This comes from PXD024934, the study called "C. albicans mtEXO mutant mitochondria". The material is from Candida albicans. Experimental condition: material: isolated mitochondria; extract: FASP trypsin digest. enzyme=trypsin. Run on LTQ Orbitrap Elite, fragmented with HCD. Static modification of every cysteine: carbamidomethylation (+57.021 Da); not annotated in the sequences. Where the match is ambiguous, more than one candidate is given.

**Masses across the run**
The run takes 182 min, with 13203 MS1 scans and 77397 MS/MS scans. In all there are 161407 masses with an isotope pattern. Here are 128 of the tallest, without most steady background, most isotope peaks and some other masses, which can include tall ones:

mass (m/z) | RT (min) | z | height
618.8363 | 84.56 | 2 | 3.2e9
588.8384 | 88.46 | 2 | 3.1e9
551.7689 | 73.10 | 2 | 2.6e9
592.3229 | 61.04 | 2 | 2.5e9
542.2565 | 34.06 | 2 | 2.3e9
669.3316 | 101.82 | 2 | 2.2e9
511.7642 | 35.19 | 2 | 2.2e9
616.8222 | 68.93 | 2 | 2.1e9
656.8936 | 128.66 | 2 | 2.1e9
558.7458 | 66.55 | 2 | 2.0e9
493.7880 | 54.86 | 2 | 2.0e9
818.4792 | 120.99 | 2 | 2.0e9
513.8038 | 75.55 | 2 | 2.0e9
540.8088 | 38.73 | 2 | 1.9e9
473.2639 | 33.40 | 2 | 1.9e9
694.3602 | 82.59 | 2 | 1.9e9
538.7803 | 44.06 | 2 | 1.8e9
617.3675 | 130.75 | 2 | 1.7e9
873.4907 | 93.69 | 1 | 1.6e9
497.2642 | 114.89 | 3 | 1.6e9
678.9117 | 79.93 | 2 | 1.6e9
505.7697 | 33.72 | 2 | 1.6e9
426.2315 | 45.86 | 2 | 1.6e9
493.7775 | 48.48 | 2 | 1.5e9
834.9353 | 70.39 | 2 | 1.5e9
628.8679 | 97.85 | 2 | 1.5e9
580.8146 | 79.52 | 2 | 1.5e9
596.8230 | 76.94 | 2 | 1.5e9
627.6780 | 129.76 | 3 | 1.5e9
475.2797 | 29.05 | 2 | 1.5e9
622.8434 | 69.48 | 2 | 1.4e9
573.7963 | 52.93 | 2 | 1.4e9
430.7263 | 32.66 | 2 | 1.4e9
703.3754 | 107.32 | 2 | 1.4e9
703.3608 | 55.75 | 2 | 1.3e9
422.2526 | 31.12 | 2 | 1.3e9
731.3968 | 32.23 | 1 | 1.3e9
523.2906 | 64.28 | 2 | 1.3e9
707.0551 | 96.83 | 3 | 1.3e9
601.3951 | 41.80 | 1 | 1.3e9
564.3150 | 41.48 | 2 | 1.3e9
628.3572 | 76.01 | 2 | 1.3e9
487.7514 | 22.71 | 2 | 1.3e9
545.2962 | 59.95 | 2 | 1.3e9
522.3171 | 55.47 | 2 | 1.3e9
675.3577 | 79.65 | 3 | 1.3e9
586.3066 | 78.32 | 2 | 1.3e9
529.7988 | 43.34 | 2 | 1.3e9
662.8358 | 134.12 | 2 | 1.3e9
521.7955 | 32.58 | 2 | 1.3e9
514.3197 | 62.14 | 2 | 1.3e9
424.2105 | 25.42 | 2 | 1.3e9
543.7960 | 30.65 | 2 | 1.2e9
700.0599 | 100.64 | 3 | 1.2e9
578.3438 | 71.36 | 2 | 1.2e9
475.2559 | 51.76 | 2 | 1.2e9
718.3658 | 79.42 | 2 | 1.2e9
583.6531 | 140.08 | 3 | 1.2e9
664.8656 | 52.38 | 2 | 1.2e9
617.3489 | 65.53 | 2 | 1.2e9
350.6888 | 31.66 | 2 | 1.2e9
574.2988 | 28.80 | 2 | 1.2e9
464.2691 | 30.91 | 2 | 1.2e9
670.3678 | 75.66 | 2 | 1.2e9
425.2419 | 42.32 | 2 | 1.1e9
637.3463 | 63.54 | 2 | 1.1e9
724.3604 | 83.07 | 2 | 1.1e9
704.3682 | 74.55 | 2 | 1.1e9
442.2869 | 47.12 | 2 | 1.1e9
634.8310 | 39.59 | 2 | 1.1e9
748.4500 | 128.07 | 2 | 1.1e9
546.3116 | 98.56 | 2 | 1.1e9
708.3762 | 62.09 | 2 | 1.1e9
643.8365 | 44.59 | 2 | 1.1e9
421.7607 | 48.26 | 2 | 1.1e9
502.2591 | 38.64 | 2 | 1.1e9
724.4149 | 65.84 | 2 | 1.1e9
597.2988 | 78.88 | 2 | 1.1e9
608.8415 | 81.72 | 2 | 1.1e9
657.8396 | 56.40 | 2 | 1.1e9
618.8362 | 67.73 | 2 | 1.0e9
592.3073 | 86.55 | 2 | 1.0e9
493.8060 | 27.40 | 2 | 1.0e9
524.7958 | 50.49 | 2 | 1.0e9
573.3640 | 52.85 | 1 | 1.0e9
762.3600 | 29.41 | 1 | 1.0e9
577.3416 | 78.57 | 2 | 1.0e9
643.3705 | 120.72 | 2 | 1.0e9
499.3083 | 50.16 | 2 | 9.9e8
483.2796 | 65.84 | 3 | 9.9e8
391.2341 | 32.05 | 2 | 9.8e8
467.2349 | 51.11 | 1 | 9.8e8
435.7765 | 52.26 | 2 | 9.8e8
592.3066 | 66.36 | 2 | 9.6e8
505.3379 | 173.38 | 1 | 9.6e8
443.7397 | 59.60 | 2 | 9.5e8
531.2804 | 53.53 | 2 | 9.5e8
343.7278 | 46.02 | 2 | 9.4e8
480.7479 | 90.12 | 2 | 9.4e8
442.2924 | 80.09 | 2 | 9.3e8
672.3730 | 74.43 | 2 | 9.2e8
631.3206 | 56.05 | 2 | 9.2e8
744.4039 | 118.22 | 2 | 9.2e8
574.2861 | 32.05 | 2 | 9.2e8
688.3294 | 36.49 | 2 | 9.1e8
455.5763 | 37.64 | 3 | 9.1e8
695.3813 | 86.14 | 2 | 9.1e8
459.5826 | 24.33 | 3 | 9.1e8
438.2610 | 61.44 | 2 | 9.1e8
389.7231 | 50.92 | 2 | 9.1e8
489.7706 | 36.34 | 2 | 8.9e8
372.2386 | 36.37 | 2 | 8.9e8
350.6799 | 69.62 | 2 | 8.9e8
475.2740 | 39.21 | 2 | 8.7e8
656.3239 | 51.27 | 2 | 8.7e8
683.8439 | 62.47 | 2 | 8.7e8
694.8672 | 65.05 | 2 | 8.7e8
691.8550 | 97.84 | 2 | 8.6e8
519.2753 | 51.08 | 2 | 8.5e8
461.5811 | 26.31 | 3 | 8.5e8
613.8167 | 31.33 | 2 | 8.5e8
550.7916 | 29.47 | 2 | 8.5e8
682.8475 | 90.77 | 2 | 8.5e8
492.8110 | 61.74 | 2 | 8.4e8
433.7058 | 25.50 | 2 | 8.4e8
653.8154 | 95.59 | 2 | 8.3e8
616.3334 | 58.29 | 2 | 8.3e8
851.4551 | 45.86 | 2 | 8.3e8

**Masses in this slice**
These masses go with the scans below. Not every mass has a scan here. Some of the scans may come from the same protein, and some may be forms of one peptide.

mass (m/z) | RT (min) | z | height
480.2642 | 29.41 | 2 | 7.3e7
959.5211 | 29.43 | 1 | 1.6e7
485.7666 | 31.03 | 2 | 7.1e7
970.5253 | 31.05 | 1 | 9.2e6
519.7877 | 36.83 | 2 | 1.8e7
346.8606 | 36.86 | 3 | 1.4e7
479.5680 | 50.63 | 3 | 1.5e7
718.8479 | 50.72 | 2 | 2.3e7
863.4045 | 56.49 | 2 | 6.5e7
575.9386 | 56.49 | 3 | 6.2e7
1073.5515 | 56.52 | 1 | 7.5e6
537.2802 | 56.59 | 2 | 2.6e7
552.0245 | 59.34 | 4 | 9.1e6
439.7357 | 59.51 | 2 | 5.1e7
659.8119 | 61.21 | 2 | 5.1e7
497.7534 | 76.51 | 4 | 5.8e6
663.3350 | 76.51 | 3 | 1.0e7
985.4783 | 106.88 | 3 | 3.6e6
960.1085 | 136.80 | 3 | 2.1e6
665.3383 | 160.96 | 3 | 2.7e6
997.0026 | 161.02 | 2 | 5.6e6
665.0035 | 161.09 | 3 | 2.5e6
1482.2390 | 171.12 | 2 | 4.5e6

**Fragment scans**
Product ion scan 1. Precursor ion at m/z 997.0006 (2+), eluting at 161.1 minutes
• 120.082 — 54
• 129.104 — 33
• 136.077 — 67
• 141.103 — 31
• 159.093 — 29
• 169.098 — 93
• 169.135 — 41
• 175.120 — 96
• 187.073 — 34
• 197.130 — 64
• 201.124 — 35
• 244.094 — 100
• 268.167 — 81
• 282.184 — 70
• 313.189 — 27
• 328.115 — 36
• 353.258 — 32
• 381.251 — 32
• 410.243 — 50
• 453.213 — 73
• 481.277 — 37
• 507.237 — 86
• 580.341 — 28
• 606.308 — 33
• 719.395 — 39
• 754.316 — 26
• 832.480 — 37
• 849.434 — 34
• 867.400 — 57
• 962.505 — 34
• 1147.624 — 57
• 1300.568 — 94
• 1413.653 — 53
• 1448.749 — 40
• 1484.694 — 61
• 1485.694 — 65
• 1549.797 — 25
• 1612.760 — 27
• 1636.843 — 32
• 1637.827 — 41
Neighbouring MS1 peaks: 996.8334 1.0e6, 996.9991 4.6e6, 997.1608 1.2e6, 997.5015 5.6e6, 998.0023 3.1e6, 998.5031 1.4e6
Marked peaks: 175.120 y1 +R | 453.213 y3 +YD | 754.316 y5 +WD | 867.400 y6 +I | 1300.568 y10 | 1413.653 y11 +L | 1484.694 y12 +A | 1612.760 y13 +Q | 197.130 b2 +VP | 268.167 b3 +A | 381.251 b4 +L | 580.341 b6 +QA | 169.135 a2 | 353.258 a4 | 141.103 int. PA-28 | 169.098 int. PA | 282.184 int. PAL | 313.189 int. ALQ | 410.243 int. PALQ | 481.277 int. PALQA | 120.082 immonium F | 136.077 immonium Y | 159.093 immonium W | 1485.694 y12 M+1
Likeliest peptide: VPALQALGNFDIWDYDR
ID confidence: 0.99
Source protein: Sng3p (SNG3, A0A1D8PRD3)

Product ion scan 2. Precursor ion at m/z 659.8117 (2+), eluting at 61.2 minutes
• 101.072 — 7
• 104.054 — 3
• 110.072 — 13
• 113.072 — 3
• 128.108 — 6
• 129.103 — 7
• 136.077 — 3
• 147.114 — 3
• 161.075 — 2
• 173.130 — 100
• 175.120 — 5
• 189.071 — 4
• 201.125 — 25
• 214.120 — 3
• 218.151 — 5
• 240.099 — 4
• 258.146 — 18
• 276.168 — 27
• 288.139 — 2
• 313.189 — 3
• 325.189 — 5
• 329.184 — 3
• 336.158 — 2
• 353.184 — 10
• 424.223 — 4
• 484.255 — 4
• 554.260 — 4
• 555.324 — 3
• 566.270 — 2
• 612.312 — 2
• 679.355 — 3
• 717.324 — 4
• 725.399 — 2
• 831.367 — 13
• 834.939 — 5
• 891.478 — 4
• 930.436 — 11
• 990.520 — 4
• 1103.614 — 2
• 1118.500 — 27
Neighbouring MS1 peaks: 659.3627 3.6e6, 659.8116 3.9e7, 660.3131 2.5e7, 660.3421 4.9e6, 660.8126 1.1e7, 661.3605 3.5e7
Marked peaks: 175.120 y1 +R | 276.168 y2 +T | 554.260 y4 +YD | 717.324 y5 +Y | 831.367 y6 +N | 930.436 y7 +V | 1118.500 y9 +GM | 201.125 b2 +TV | 258.146 b3 +G | 173.130 a2 | 161.075 int. GM-28 | 189.071 int. GM | 214.120 int. VN | 288.139 int. VGM | 104.054 immonium M | 136.077 immonium Y
Likeliest peptide: TVGMVNYYDTR
ID confidence: 0.99
Source protein: M-AAA protease subunit (CAALFM_C200700WA, Q5AD10)

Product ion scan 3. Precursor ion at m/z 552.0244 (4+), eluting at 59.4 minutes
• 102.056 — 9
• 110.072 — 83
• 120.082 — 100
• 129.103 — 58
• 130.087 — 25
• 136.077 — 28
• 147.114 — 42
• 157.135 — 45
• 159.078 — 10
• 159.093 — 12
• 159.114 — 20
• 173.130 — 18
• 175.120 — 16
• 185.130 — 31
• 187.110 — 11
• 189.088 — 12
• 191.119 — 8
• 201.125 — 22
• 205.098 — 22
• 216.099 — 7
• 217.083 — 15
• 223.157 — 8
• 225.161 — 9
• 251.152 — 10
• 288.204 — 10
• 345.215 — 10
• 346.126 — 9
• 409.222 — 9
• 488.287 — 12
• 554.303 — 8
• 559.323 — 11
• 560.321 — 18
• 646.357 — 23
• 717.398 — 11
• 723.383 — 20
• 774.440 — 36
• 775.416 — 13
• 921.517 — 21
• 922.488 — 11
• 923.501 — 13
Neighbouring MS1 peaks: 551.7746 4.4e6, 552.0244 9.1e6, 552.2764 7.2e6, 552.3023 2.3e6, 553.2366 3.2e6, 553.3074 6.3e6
Marked peaks: 147.114 y1 +K | 187.110 b2 +VS | 129.103 y1-18 | 130.087 y1-17 | 159.114 a2 | 216.099 int. SGA | 346.126 int. SEE | 102.056 immonium E | 110.072 immonium H | 120.082 immonium F
Likeliest peptide: VSEELHFASVTSGAHDDFKK picked at isotope +1
ID confidence: 0.15
Alternative assignments: SELSNDNIVESQELSSPVTR picked at isotope +1 (0.10)
Source protein: M-AAA protease subunit (CAALFM_C200700WA, Q5AD10), if the peptide is right

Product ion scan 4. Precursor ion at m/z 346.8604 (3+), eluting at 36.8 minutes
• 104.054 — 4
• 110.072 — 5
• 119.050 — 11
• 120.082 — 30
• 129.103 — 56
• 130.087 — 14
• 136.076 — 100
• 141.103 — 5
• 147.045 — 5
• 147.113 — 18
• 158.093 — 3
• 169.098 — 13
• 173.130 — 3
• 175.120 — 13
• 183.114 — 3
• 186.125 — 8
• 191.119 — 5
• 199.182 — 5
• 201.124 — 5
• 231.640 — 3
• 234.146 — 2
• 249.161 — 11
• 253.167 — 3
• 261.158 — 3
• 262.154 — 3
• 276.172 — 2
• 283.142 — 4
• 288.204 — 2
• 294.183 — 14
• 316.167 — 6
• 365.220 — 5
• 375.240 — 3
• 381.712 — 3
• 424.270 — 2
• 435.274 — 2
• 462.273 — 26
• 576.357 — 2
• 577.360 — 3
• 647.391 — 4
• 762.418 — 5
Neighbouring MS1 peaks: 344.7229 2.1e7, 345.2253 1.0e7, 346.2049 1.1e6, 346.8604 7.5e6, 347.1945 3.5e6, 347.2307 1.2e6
Marked peaks: 147.113 y1 +K | 294.183 y2 +F | 365.220 y3 +A | 183.114 y3^2 | 462.273 y4 +P | 231.640 y4^2 | 647.391 y6 +GK | 762.418 y7 +D | 381.712 y7^2 | 129.103 y1-18 | 130.087 y1-17 | 276.172 y2-18 | 249.161 a2 | 141.103 int. PA-28 | 169.098 int. PA | 186.125 int. GK | 316.167 int. PAF | 120.082 immonium F | 136.076 immonium Y
Likeliest peptide: YLDGKPAFK
ID confidence: 0.99
Source protein: M-AAA protease subunit (CAALFM_C200700WA, Q5AD10)

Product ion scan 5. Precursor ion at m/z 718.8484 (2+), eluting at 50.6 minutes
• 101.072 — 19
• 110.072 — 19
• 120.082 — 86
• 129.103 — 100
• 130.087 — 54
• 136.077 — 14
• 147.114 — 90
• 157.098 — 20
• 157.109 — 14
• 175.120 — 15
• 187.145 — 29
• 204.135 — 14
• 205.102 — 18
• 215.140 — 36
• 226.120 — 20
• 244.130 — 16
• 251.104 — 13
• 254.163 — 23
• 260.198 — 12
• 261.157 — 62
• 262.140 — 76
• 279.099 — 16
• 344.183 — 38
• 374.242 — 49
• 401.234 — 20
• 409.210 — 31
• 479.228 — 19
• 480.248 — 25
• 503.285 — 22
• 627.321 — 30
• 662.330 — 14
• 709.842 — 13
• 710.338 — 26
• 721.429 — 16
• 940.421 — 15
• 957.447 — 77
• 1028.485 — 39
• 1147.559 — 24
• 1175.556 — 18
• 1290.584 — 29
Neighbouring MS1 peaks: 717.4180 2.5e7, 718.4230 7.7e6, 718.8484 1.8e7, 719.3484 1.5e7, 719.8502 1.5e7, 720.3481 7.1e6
Marked peaks: 147.114 y1 +K | 262.140 y2 +D | 409.210 y3 +F | 480.248 y4 +A | 254.163 b2 +RP | 401.234 b3 +F | 957.447 b8 | 479.228 b8^2 | 1028.485 b9 +A | 1175.556 b10 +F | 1290.584 b11 +D | 129.103 y1-18 | 130.087 y1-17 | 244.130 y2-18 | 940.421 b8-17 | 1147.559 a10 | 709.842 precursor-18^2 | 710.338 precursor-17^2 | 120.082 immonium F
Likeliest peptide: RPFPETNDAFDK
ID confidence: 0.99
Source protein: M-AAA protease subunit (CAALFM_C200700WA, Q5AD10)

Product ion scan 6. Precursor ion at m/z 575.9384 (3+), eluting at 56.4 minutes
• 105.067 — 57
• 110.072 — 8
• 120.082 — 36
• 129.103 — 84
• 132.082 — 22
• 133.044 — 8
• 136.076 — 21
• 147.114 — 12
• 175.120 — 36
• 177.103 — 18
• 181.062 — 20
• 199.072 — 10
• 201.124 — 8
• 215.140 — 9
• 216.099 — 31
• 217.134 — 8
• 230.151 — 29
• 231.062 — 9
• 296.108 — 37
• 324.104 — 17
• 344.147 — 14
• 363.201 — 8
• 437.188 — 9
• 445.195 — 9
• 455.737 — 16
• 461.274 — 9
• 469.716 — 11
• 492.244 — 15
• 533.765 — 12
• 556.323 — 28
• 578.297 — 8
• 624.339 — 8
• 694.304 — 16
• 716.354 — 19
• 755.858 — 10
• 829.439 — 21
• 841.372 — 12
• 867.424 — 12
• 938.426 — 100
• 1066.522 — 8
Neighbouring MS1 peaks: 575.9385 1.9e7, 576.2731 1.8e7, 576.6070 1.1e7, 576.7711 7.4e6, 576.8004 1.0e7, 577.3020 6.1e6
Marked peaks: 175.120 y1 +R | 363.201 y3 +TS | 492.244 y4 +E | 694.304 y6 +SD | 841.372 y7 +F | 938.426 y8 +P | 469.716 y8^2 | 1066.522 y9 +K | 533.765 y9^2 | 755.858 y13^2 | 216.099 b2 +SQ | 199.072 b2-17 | 867.424 b8-18 | 344.147 int. DDL | 445.195 int. DDLT | 120.082 immonium F
Likeliest peptide: SQDDLTKPFSDETSR
ID confidence: 0.99
Source protein: M-AAA protease subunit (CAALFM_C200700WA, Q5AD10)

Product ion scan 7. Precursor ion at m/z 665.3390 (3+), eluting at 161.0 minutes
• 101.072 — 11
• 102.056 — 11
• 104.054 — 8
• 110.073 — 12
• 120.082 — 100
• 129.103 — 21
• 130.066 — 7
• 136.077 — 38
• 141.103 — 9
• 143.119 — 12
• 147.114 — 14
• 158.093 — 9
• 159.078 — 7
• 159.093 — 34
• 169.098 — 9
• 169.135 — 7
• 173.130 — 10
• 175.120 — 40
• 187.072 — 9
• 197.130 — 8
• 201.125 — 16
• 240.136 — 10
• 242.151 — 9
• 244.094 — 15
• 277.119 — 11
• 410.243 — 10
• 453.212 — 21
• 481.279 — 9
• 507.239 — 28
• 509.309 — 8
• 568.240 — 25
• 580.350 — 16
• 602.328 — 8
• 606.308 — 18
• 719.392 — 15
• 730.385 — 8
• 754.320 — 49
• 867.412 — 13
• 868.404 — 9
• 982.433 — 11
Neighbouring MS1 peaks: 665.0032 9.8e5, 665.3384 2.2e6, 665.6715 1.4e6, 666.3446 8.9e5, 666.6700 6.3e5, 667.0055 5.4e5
Marked peaks: 175.120 y1 +R | 453.212 y3 +YD | 568.240 y4 +D | 754.320 y5 +W | 867.412 y6 +I | 982.433 y7 +D | 197.130 b2 +VP | 509.309 b5 +ALQ | 580.350 b6 +A | 158.093 y1-17 | 169.135 a2 | 141.103 int. PA-28 | 169.098 int. PA | 242.151 int. LQ | 410.243 int. PALQ | 481.279 int. PALQA | 101.072 immonium Q | 120.082 immonium F | 136.077 immonium Y | 159.093 immonium W
Likeliest peptide: VPALQALGNFDIWDYDR picked at isotope +1
ID confidence: 0.98
Source protein: Sng3p (SNG3, A0A1D8PRD3)

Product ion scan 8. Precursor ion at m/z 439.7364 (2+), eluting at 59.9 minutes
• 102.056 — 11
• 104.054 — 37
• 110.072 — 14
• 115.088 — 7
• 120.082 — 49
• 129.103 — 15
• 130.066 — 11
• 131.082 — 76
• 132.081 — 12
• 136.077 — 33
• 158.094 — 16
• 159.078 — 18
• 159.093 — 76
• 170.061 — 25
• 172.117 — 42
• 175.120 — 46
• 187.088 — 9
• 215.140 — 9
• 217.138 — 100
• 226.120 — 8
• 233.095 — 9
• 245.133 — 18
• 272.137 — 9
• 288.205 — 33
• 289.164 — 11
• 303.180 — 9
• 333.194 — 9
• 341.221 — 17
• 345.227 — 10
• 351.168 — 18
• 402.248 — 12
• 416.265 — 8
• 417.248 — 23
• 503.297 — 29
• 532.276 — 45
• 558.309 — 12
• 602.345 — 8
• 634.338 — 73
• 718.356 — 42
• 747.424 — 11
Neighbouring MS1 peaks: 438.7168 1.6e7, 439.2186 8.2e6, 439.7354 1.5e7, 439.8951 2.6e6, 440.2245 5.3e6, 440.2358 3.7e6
Marked peaks: 175.120 y1 +R | 289.164 y3 +GG | 402.248 y4 +L | 503.297 y5 +T | 634.338 y6 +M | 747.424 y7 +I | 245.133 b2 +MI | 158.094 y1-17 | 272.137 y3-17 | 217.138 a2 | 104.054 immonium M
Likeliest peptide: MIMTLGGR
ID confidence: 0.99
Source protein: M-AAA protease subunit (CAALFM_C200700WA, Q5AD10)

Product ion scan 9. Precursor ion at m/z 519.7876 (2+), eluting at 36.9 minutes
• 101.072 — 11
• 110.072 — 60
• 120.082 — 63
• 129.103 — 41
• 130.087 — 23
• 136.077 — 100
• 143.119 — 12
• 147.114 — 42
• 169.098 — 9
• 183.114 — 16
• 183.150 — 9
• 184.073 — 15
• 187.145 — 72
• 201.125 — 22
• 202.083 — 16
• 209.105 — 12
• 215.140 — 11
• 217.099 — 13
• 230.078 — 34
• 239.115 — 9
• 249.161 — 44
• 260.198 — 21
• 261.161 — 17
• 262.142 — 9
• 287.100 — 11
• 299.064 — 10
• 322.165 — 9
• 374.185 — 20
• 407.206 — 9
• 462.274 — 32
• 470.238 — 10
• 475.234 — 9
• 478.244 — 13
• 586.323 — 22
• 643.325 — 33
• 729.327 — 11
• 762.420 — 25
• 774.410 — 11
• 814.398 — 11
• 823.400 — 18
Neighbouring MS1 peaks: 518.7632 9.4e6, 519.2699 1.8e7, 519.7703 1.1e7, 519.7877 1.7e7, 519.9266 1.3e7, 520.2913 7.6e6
Same neutral mass as scan 4, at another charge and at about the same time. Shared peaks include scan 4's y1, y4 and y7.
Marked peaks: 147.114 y1 +K | 462.274 y4 +PAF | 762.420 y7 +DGK | 129.103 y1-18 | 130.087 y1-17 | 249.161 a2 | 120.082 immonium F | 136.077 immonium Y
Likeliest peptide: YLDGKPAFK
ID confidence: 0.90
Source protein: M-AAA protease subunit (CAALFM_C200700WA, Q5AD10)

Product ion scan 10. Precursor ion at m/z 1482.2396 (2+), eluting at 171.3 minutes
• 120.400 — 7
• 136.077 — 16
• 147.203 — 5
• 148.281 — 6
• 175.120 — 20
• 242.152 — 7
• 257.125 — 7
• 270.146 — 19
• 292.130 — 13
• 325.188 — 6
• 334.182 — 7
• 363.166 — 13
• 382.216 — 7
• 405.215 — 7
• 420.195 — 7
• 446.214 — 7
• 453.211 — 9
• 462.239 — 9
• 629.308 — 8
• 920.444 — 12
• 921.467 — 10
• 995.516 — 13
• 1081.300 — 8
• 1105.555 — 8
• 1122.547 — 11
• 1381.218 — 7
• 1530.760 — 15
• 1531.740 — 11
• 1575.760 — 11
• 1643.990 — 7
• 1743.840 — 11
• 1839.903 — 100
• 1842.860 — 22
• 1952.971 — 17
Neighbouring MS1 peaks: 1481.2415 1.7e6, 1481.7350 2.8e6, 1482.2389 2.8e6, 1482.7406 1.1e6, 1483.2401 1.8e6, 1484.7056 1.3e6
Marked peaks: 175.120 y1 +R | 453.211 y3 +YD | 995.516 y8 | 1530.760 y12 | 1839.903 y15 +PPD | 920.444 y15^2 | 1952.971 y16 +L | 1122.547 b11 | 629.308 b7-18 | 242.152 int. LQ | 257.125 int. QGA | 292.130 int. QY | 363.166 int. YAQ | 405.215 int. QYL | 136.077 immonium Y
Likeliest peptide: GQGALGYAQYLPPDQYLMSTLQLYDR picked at isotope +2
ID confidence: 0.60
Source protein: M-AAA protease subunit (CAALFM_C200700WA, Q5AD10), if the peptide is right

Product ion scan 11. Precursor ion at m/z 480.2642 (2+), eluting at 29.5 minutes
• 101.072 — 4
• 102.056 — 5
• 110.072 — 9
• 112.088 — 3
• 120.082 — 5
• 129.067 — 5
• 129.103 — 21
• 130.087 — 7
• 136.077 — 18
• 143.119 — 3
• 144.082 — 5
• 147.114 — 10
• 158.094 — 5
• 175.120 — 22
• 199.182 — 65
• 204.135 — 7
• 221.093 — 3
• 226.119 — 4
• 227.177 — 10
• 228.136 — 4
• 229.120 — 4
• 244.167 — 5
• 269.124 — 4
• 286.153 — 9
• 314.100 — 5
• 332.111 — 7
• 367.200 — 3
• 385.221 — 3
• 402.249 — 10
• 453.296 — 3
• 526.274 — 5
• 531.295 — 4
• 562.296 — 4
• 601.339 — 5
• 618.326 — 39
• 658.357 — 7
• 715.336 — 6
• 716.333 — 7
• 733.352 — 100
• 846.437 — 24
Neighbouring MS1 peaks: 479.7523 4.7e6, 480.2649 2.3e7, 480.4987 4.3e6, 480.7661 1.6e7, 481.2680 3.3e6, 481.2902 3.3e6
Marked peaks: 175.120 y1 +R | 402.249 y3 +VQ | 531.295 y4 +E | 618.326 y5 +S | 733.352 y6 +D | 846.437 y7 +I | 227.177 b2 +II | 158.094 y1-17 | 286.153 y2-17 | 385.221 y3-17 | 715.336 y6-18 | 716.333 y6-17 | 199.182 a2 | 228.136 int. VQ | 229.120 int. ID | 314.100 int. DSE-18 | 332.111 int. DSE | 101.072 immonium Q | 102.056 immonium E | 112.088 immonium R-17
Likeliest peptide: IIDSEVQR
ID confidence: 0.99
Source protein: M-AAA protease subunit (CAALFM_C200700WA, Q5AD10)

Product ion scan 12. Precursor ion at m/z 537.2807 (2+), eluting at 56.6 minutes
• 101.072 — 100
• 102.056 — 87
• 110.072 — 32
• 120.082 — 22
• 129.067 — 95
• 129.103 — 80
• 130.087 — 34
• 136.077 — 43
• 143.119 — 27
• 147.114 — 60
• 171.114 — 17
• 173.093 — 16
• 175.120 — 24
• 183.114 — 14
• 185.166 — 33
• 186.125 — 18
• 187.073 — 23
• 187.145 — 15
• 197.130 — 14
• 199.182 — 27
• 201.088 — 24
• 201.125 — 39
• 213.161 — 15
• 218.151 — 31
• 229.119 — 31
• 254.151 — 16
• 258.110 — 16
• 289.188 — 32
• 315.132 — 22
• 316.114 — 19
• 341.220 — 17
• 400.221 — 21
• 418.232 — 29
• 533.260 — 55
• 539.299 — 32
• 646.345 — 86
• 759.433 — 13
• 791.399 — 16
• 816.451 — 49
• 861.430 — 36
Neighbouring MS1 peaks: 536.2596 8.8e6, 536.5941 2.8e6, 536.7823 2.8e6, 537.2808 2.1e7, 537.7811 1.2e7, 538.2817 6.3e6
Marked peaks: 147.114 y1 +K | 218.151 y2 +A | 289.188 y3 +A | 418.232 y4 +E | 533.260 y5 +D | 646.345 y6 +L | 759.433 y7 +I | 816.451 y8 +G | 129.067 b2 +GA | 258.110 b3 +E | 315.132 b4 +G | 129.103 y1-18 | 130.087 y1-17 | 201.125 y2-17 | 400.221 y4-18 | 101.072 a2 | 143.119 int. GI-28 | 171.114 int. GI | 173.093 int. AE-28 | 187.073 int. EG | 201.088 int. AE | 229.119 int. LD | 316.114 int. DEA | 102.056 immonium E
Likeliest peptide: GAEGILDEAAK
ID confidence: 0.99
Source protein: Ribosome maturation protein SDO1/SBDS N-terminal domain-containing protein (CAALFM_C207630CA, Q59U89)

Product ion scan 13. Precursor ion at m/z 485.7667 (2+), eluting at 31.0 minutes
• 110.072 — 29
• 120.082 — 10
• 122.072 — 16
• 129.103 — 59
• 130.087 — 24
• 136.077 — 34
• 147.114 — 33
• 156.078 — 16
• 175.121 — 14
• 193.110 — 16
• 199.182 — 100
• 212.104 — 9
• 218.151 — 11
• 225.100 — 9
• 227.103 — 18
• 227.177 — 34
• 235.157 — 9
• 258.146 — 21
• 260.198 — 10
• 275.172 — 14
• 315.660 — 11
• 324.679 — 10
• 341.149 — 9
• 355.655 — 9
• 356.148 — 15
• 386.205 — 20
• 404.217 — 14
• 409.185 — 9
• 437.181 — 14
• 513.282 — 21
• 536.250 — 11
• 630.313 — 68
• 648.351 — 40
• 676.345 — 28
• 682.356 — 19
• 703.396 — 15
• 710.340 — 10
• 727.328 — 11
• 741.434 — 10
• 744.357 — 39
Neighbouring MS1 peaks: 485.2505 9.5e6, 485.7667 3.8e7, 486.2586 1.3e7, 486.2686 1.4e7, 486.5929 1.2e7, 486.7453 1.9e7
Marked peaks: 147.114 y1 +K | 275.172 y2 +Q | 404.217 y3 +E | 630.313 y5 +PE | 315.660 y5^2 | 744.357 y6 +N | 227.177 b2 +LL | 129.103 y1-18 | 130.087 y1-17 | 258.146 y2-17 | 386.205 y3-18 | 727.328 y6-17 | 199.182 a2 | 212.104 int. NP | 227.103 int. PE | 341.149 int. NPE | 356.148 int. PEE
Likeliest peptide: LLNPEEQK
ID confidence: 0.99
Source protein: M-AAA protease subunit (CAALFM_C200700WA, Q5AD10)

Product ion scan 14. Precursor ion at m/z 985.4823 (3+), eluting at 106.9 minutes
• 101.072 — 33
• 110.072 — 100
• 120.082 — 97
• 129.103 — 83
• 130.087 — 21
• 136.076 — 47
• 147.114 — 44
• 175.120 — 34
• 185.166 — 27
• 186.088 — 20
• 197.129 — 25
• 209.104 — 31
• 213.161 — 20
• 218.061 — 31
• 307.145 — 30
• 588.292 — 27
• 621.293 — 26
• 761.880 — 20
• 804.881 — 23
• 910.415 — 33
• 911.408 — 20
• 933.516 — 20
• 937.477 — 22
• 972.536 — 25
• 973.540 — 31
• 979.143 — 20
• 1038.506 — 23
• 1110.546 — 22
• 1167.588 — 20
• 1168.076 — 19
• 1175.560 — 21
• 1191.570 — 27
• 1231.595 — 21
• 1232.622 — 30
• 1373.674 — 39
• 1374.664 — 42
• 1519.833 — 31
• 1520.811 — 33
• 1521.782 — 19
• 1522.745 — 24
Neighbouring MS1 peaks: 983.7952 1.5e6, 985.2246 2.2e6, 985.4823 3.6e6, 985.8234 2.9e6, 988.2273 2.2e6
Marked peaks: 175.120 y1 +R | 1038.506 y8 | 1175.560 y9 +H | 588.292 y9^2 | 1110.546 y18^2 | 1231.595 y20^2 +EI | 621.293 b5 | 979.143 precursor-18^3 | 110.072 immonium H | 120.082 immonium F | 136.076 immonium Y
Likeliest peptide: FTDKEIDETKLEESIHEEYLESIR picked at isotope +1
ID confidence: 0.80
Source protein: ubiquitinyl hydrolase 1 (CAALFM_C210050WA, A0A1D8PIM4), if the peptide is right

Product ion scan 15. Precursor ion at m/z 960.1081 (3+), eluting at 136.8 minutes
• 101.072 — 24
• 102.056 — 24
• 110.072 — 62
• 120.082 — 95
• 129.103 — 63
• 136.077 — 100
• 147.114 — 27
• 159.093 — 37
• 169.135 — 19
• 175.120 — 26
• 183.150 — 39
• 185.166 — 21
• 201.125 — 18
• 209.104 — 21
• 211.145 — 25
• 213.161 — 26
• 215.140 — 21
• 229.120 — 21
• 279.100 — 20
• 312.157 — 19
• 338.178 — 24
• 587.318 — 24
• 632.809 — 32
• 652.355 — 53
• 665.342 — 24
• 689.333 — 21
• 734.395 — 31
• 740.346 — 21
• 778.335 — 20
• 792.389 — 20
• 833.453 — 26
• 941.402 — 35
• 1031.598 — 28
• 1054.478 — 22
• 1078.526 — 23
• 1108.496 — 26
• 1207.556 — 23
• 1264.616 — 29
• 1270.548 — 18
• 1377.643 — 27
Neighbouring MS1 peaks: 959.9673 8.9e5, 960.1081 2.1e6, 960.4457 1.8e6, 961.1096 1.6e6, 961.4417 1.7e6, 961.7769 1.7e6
Marked peaks: 147.114 y1 +K | 778.335 y6 | 941.402 y7 +Y | 1054.478 y8 +L | 1264.616 y10 +PL | 632.809 y10^2 | 665.342 b5 | 1108.496 b9 | 1207.556 b10 +V | 129.103 y1-18 | 102.056 immonium E | 110.072 immonium H | 136.077 immonium Y | 159.093 immonium W
Likeliest peptide: WIHLDPCEGVYDEPLLYCNNWGK
ID confidence: 0.90
Source protein: Peptide-N(4)-(N-acetyl-beta-glucosaminyl)asparagine amidase (PNG1, Q59Q38)

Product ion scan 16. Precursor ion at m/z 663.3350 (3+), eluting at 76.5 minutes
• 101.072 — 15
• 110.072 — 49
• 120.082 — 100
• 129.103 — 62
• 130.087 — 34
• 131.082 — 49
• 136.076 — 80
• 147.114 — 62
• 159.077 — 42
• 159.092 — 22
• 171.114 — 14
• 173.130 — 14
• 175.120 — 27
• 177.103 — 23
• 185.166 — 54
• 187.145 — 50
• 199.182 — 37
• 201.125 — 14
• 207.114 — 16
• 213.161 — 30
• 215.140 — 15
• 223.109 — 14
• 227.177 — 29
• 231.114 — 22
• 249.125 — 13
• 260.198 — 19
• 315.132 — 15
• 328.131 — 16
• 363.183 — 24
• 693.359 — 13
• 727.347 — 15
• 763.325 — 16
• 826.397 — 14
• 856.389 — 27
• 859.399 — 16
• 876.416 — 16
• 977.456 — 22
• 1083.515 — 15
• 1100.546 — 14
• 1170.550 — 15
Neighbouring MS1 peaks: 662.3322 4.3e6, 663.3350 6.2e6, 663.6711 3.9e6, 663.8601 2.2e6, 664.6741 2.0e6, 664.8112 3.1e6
Marked peaks: 147.114 y1 +K | 260.198 y2 +L | 826.397 y6 | 213.161 b2 +IV | 129.103 y1-18 | 130.087 y1-17 | 185.166 a2 | 110.072 immonium H | 136.076 immonium Y | 159.092 immonium W
Likeliest peptide: IVAYHEAGHAICGWYLK
ID confidence: 0.90
Source protein: M-AAA protease subunit (CAALFM_C200700WA, Q5AD10)

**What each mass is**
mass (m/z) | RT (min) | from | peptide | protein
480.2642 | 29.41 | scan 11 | IIDSEVQR | M-AAA protease subunit (Q5AD10)
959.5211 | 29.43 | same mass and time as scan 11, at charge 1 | IIDSEVQR | M-AAA protease subunit (Q5AD10)
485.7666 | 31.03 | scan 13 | LLNPEEQK | M-AAA protease subunit (Q5AD10)
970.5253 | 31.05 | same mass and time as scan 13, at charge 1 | LLNPEEQK | M-AAA protease subunit (Q5AD10)
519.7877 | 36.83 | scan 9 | YLDGKPAFK | M-AAA protease subunit (Q5AD10)
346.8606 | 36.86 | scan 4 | YLDGKPAFK | M-AAA protease subunit (Q5AD10)
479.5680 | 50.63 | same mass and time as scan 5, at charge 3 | RPFPETNDAFDK | M-AAA protease subunit (Q5AD10)
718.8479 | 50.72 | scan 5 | RPFPETNDAFDK | M-AAA protease subunit (Q5AD10)
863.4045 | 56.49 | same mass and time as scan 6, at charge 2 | SQDDLTKPFSDETSR | M-AAA protease subunit (Q5AD10)
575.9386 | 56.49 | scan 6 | SQDDLTKPFSDETSR | M-AAA protease subunit (Q5AD10)
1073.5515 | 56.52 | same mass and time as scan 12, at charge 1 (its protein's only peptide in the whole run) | GAEGILDEAAK | Ribosome maturation protein SDO1/SBDS N-terminal domain-containing protein (Q59U89) (rests on one peptide)
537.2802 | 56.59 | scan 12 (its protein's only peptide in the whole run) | GAEGILDEAAK | Ribosome maturation protein SDO1/SBDS N-terminal domain-containing protein (Q59U89) (rests on one peptide)
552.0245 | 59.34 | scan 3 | VSEELHFASVTSGAHDDFKK picked at isotope +1 (only a guess) | M-AAA protease subunit (Q5AD10), if the peptide is right
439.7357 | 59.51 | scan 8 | MIMTLGGR | M-AAA protease subunit (Q5AD10)
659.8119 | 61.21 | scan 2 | TVGMVNYYDTR | M-AAA protease subunit (Q5AD10)
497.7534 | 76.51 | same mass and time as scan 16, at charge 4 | IVAYHEAGHAICGWYLK | M-AAA protease subunit (Q5AD10)
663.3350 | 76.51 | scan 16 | IVAYHEAGHAICGWYLK | M-AAA protease subunit (Q5AD10)
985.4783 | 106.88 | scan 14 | FTDKEIDETKLEESIHEEYLESIR picked at isotope +1 (uncertain) | ubiquitinyl hydrolase 1 (A0A1D8PIM4), if the peptide is right
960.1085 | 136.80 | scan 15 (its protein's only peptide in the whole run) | WIHLDPCEGVYDEPLLYCNNWGK | PNG1 (rests on one peptide)
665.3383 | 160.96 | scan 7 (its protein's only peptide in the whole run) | VPALQALGNFDIWDYDR picked at isotope +1 | SNG3 (rests on one peptide)
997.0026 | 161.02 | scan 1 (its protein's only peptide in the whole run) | VPALQALGNFDIWDYDR | SNG3 (rests on one peptide)
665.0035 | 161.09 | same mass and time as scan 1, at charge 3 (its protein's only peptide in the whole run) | VPALQALGNFDIWDYDR | SNG3 (rests on one peptide)
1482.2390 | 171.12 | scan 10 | GQGALGYAQYLPPDQYLMSTLQLYDR picked at isotope +2 (uncertain) | M-AAA protease subunit (Q5AD10), if the peptide is right

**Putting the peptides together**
- Scans 2, 4, 5, 6, 8, 9, 11, 13 and 16: 8 peptides of M-AAA protease subunit (CAALFM_C200700WA, Q5AD10). These scans cover residues 627-651, 691-698, 735-768 and 813-833 of its 846 residues. Scans 3 and 10 may belong here too.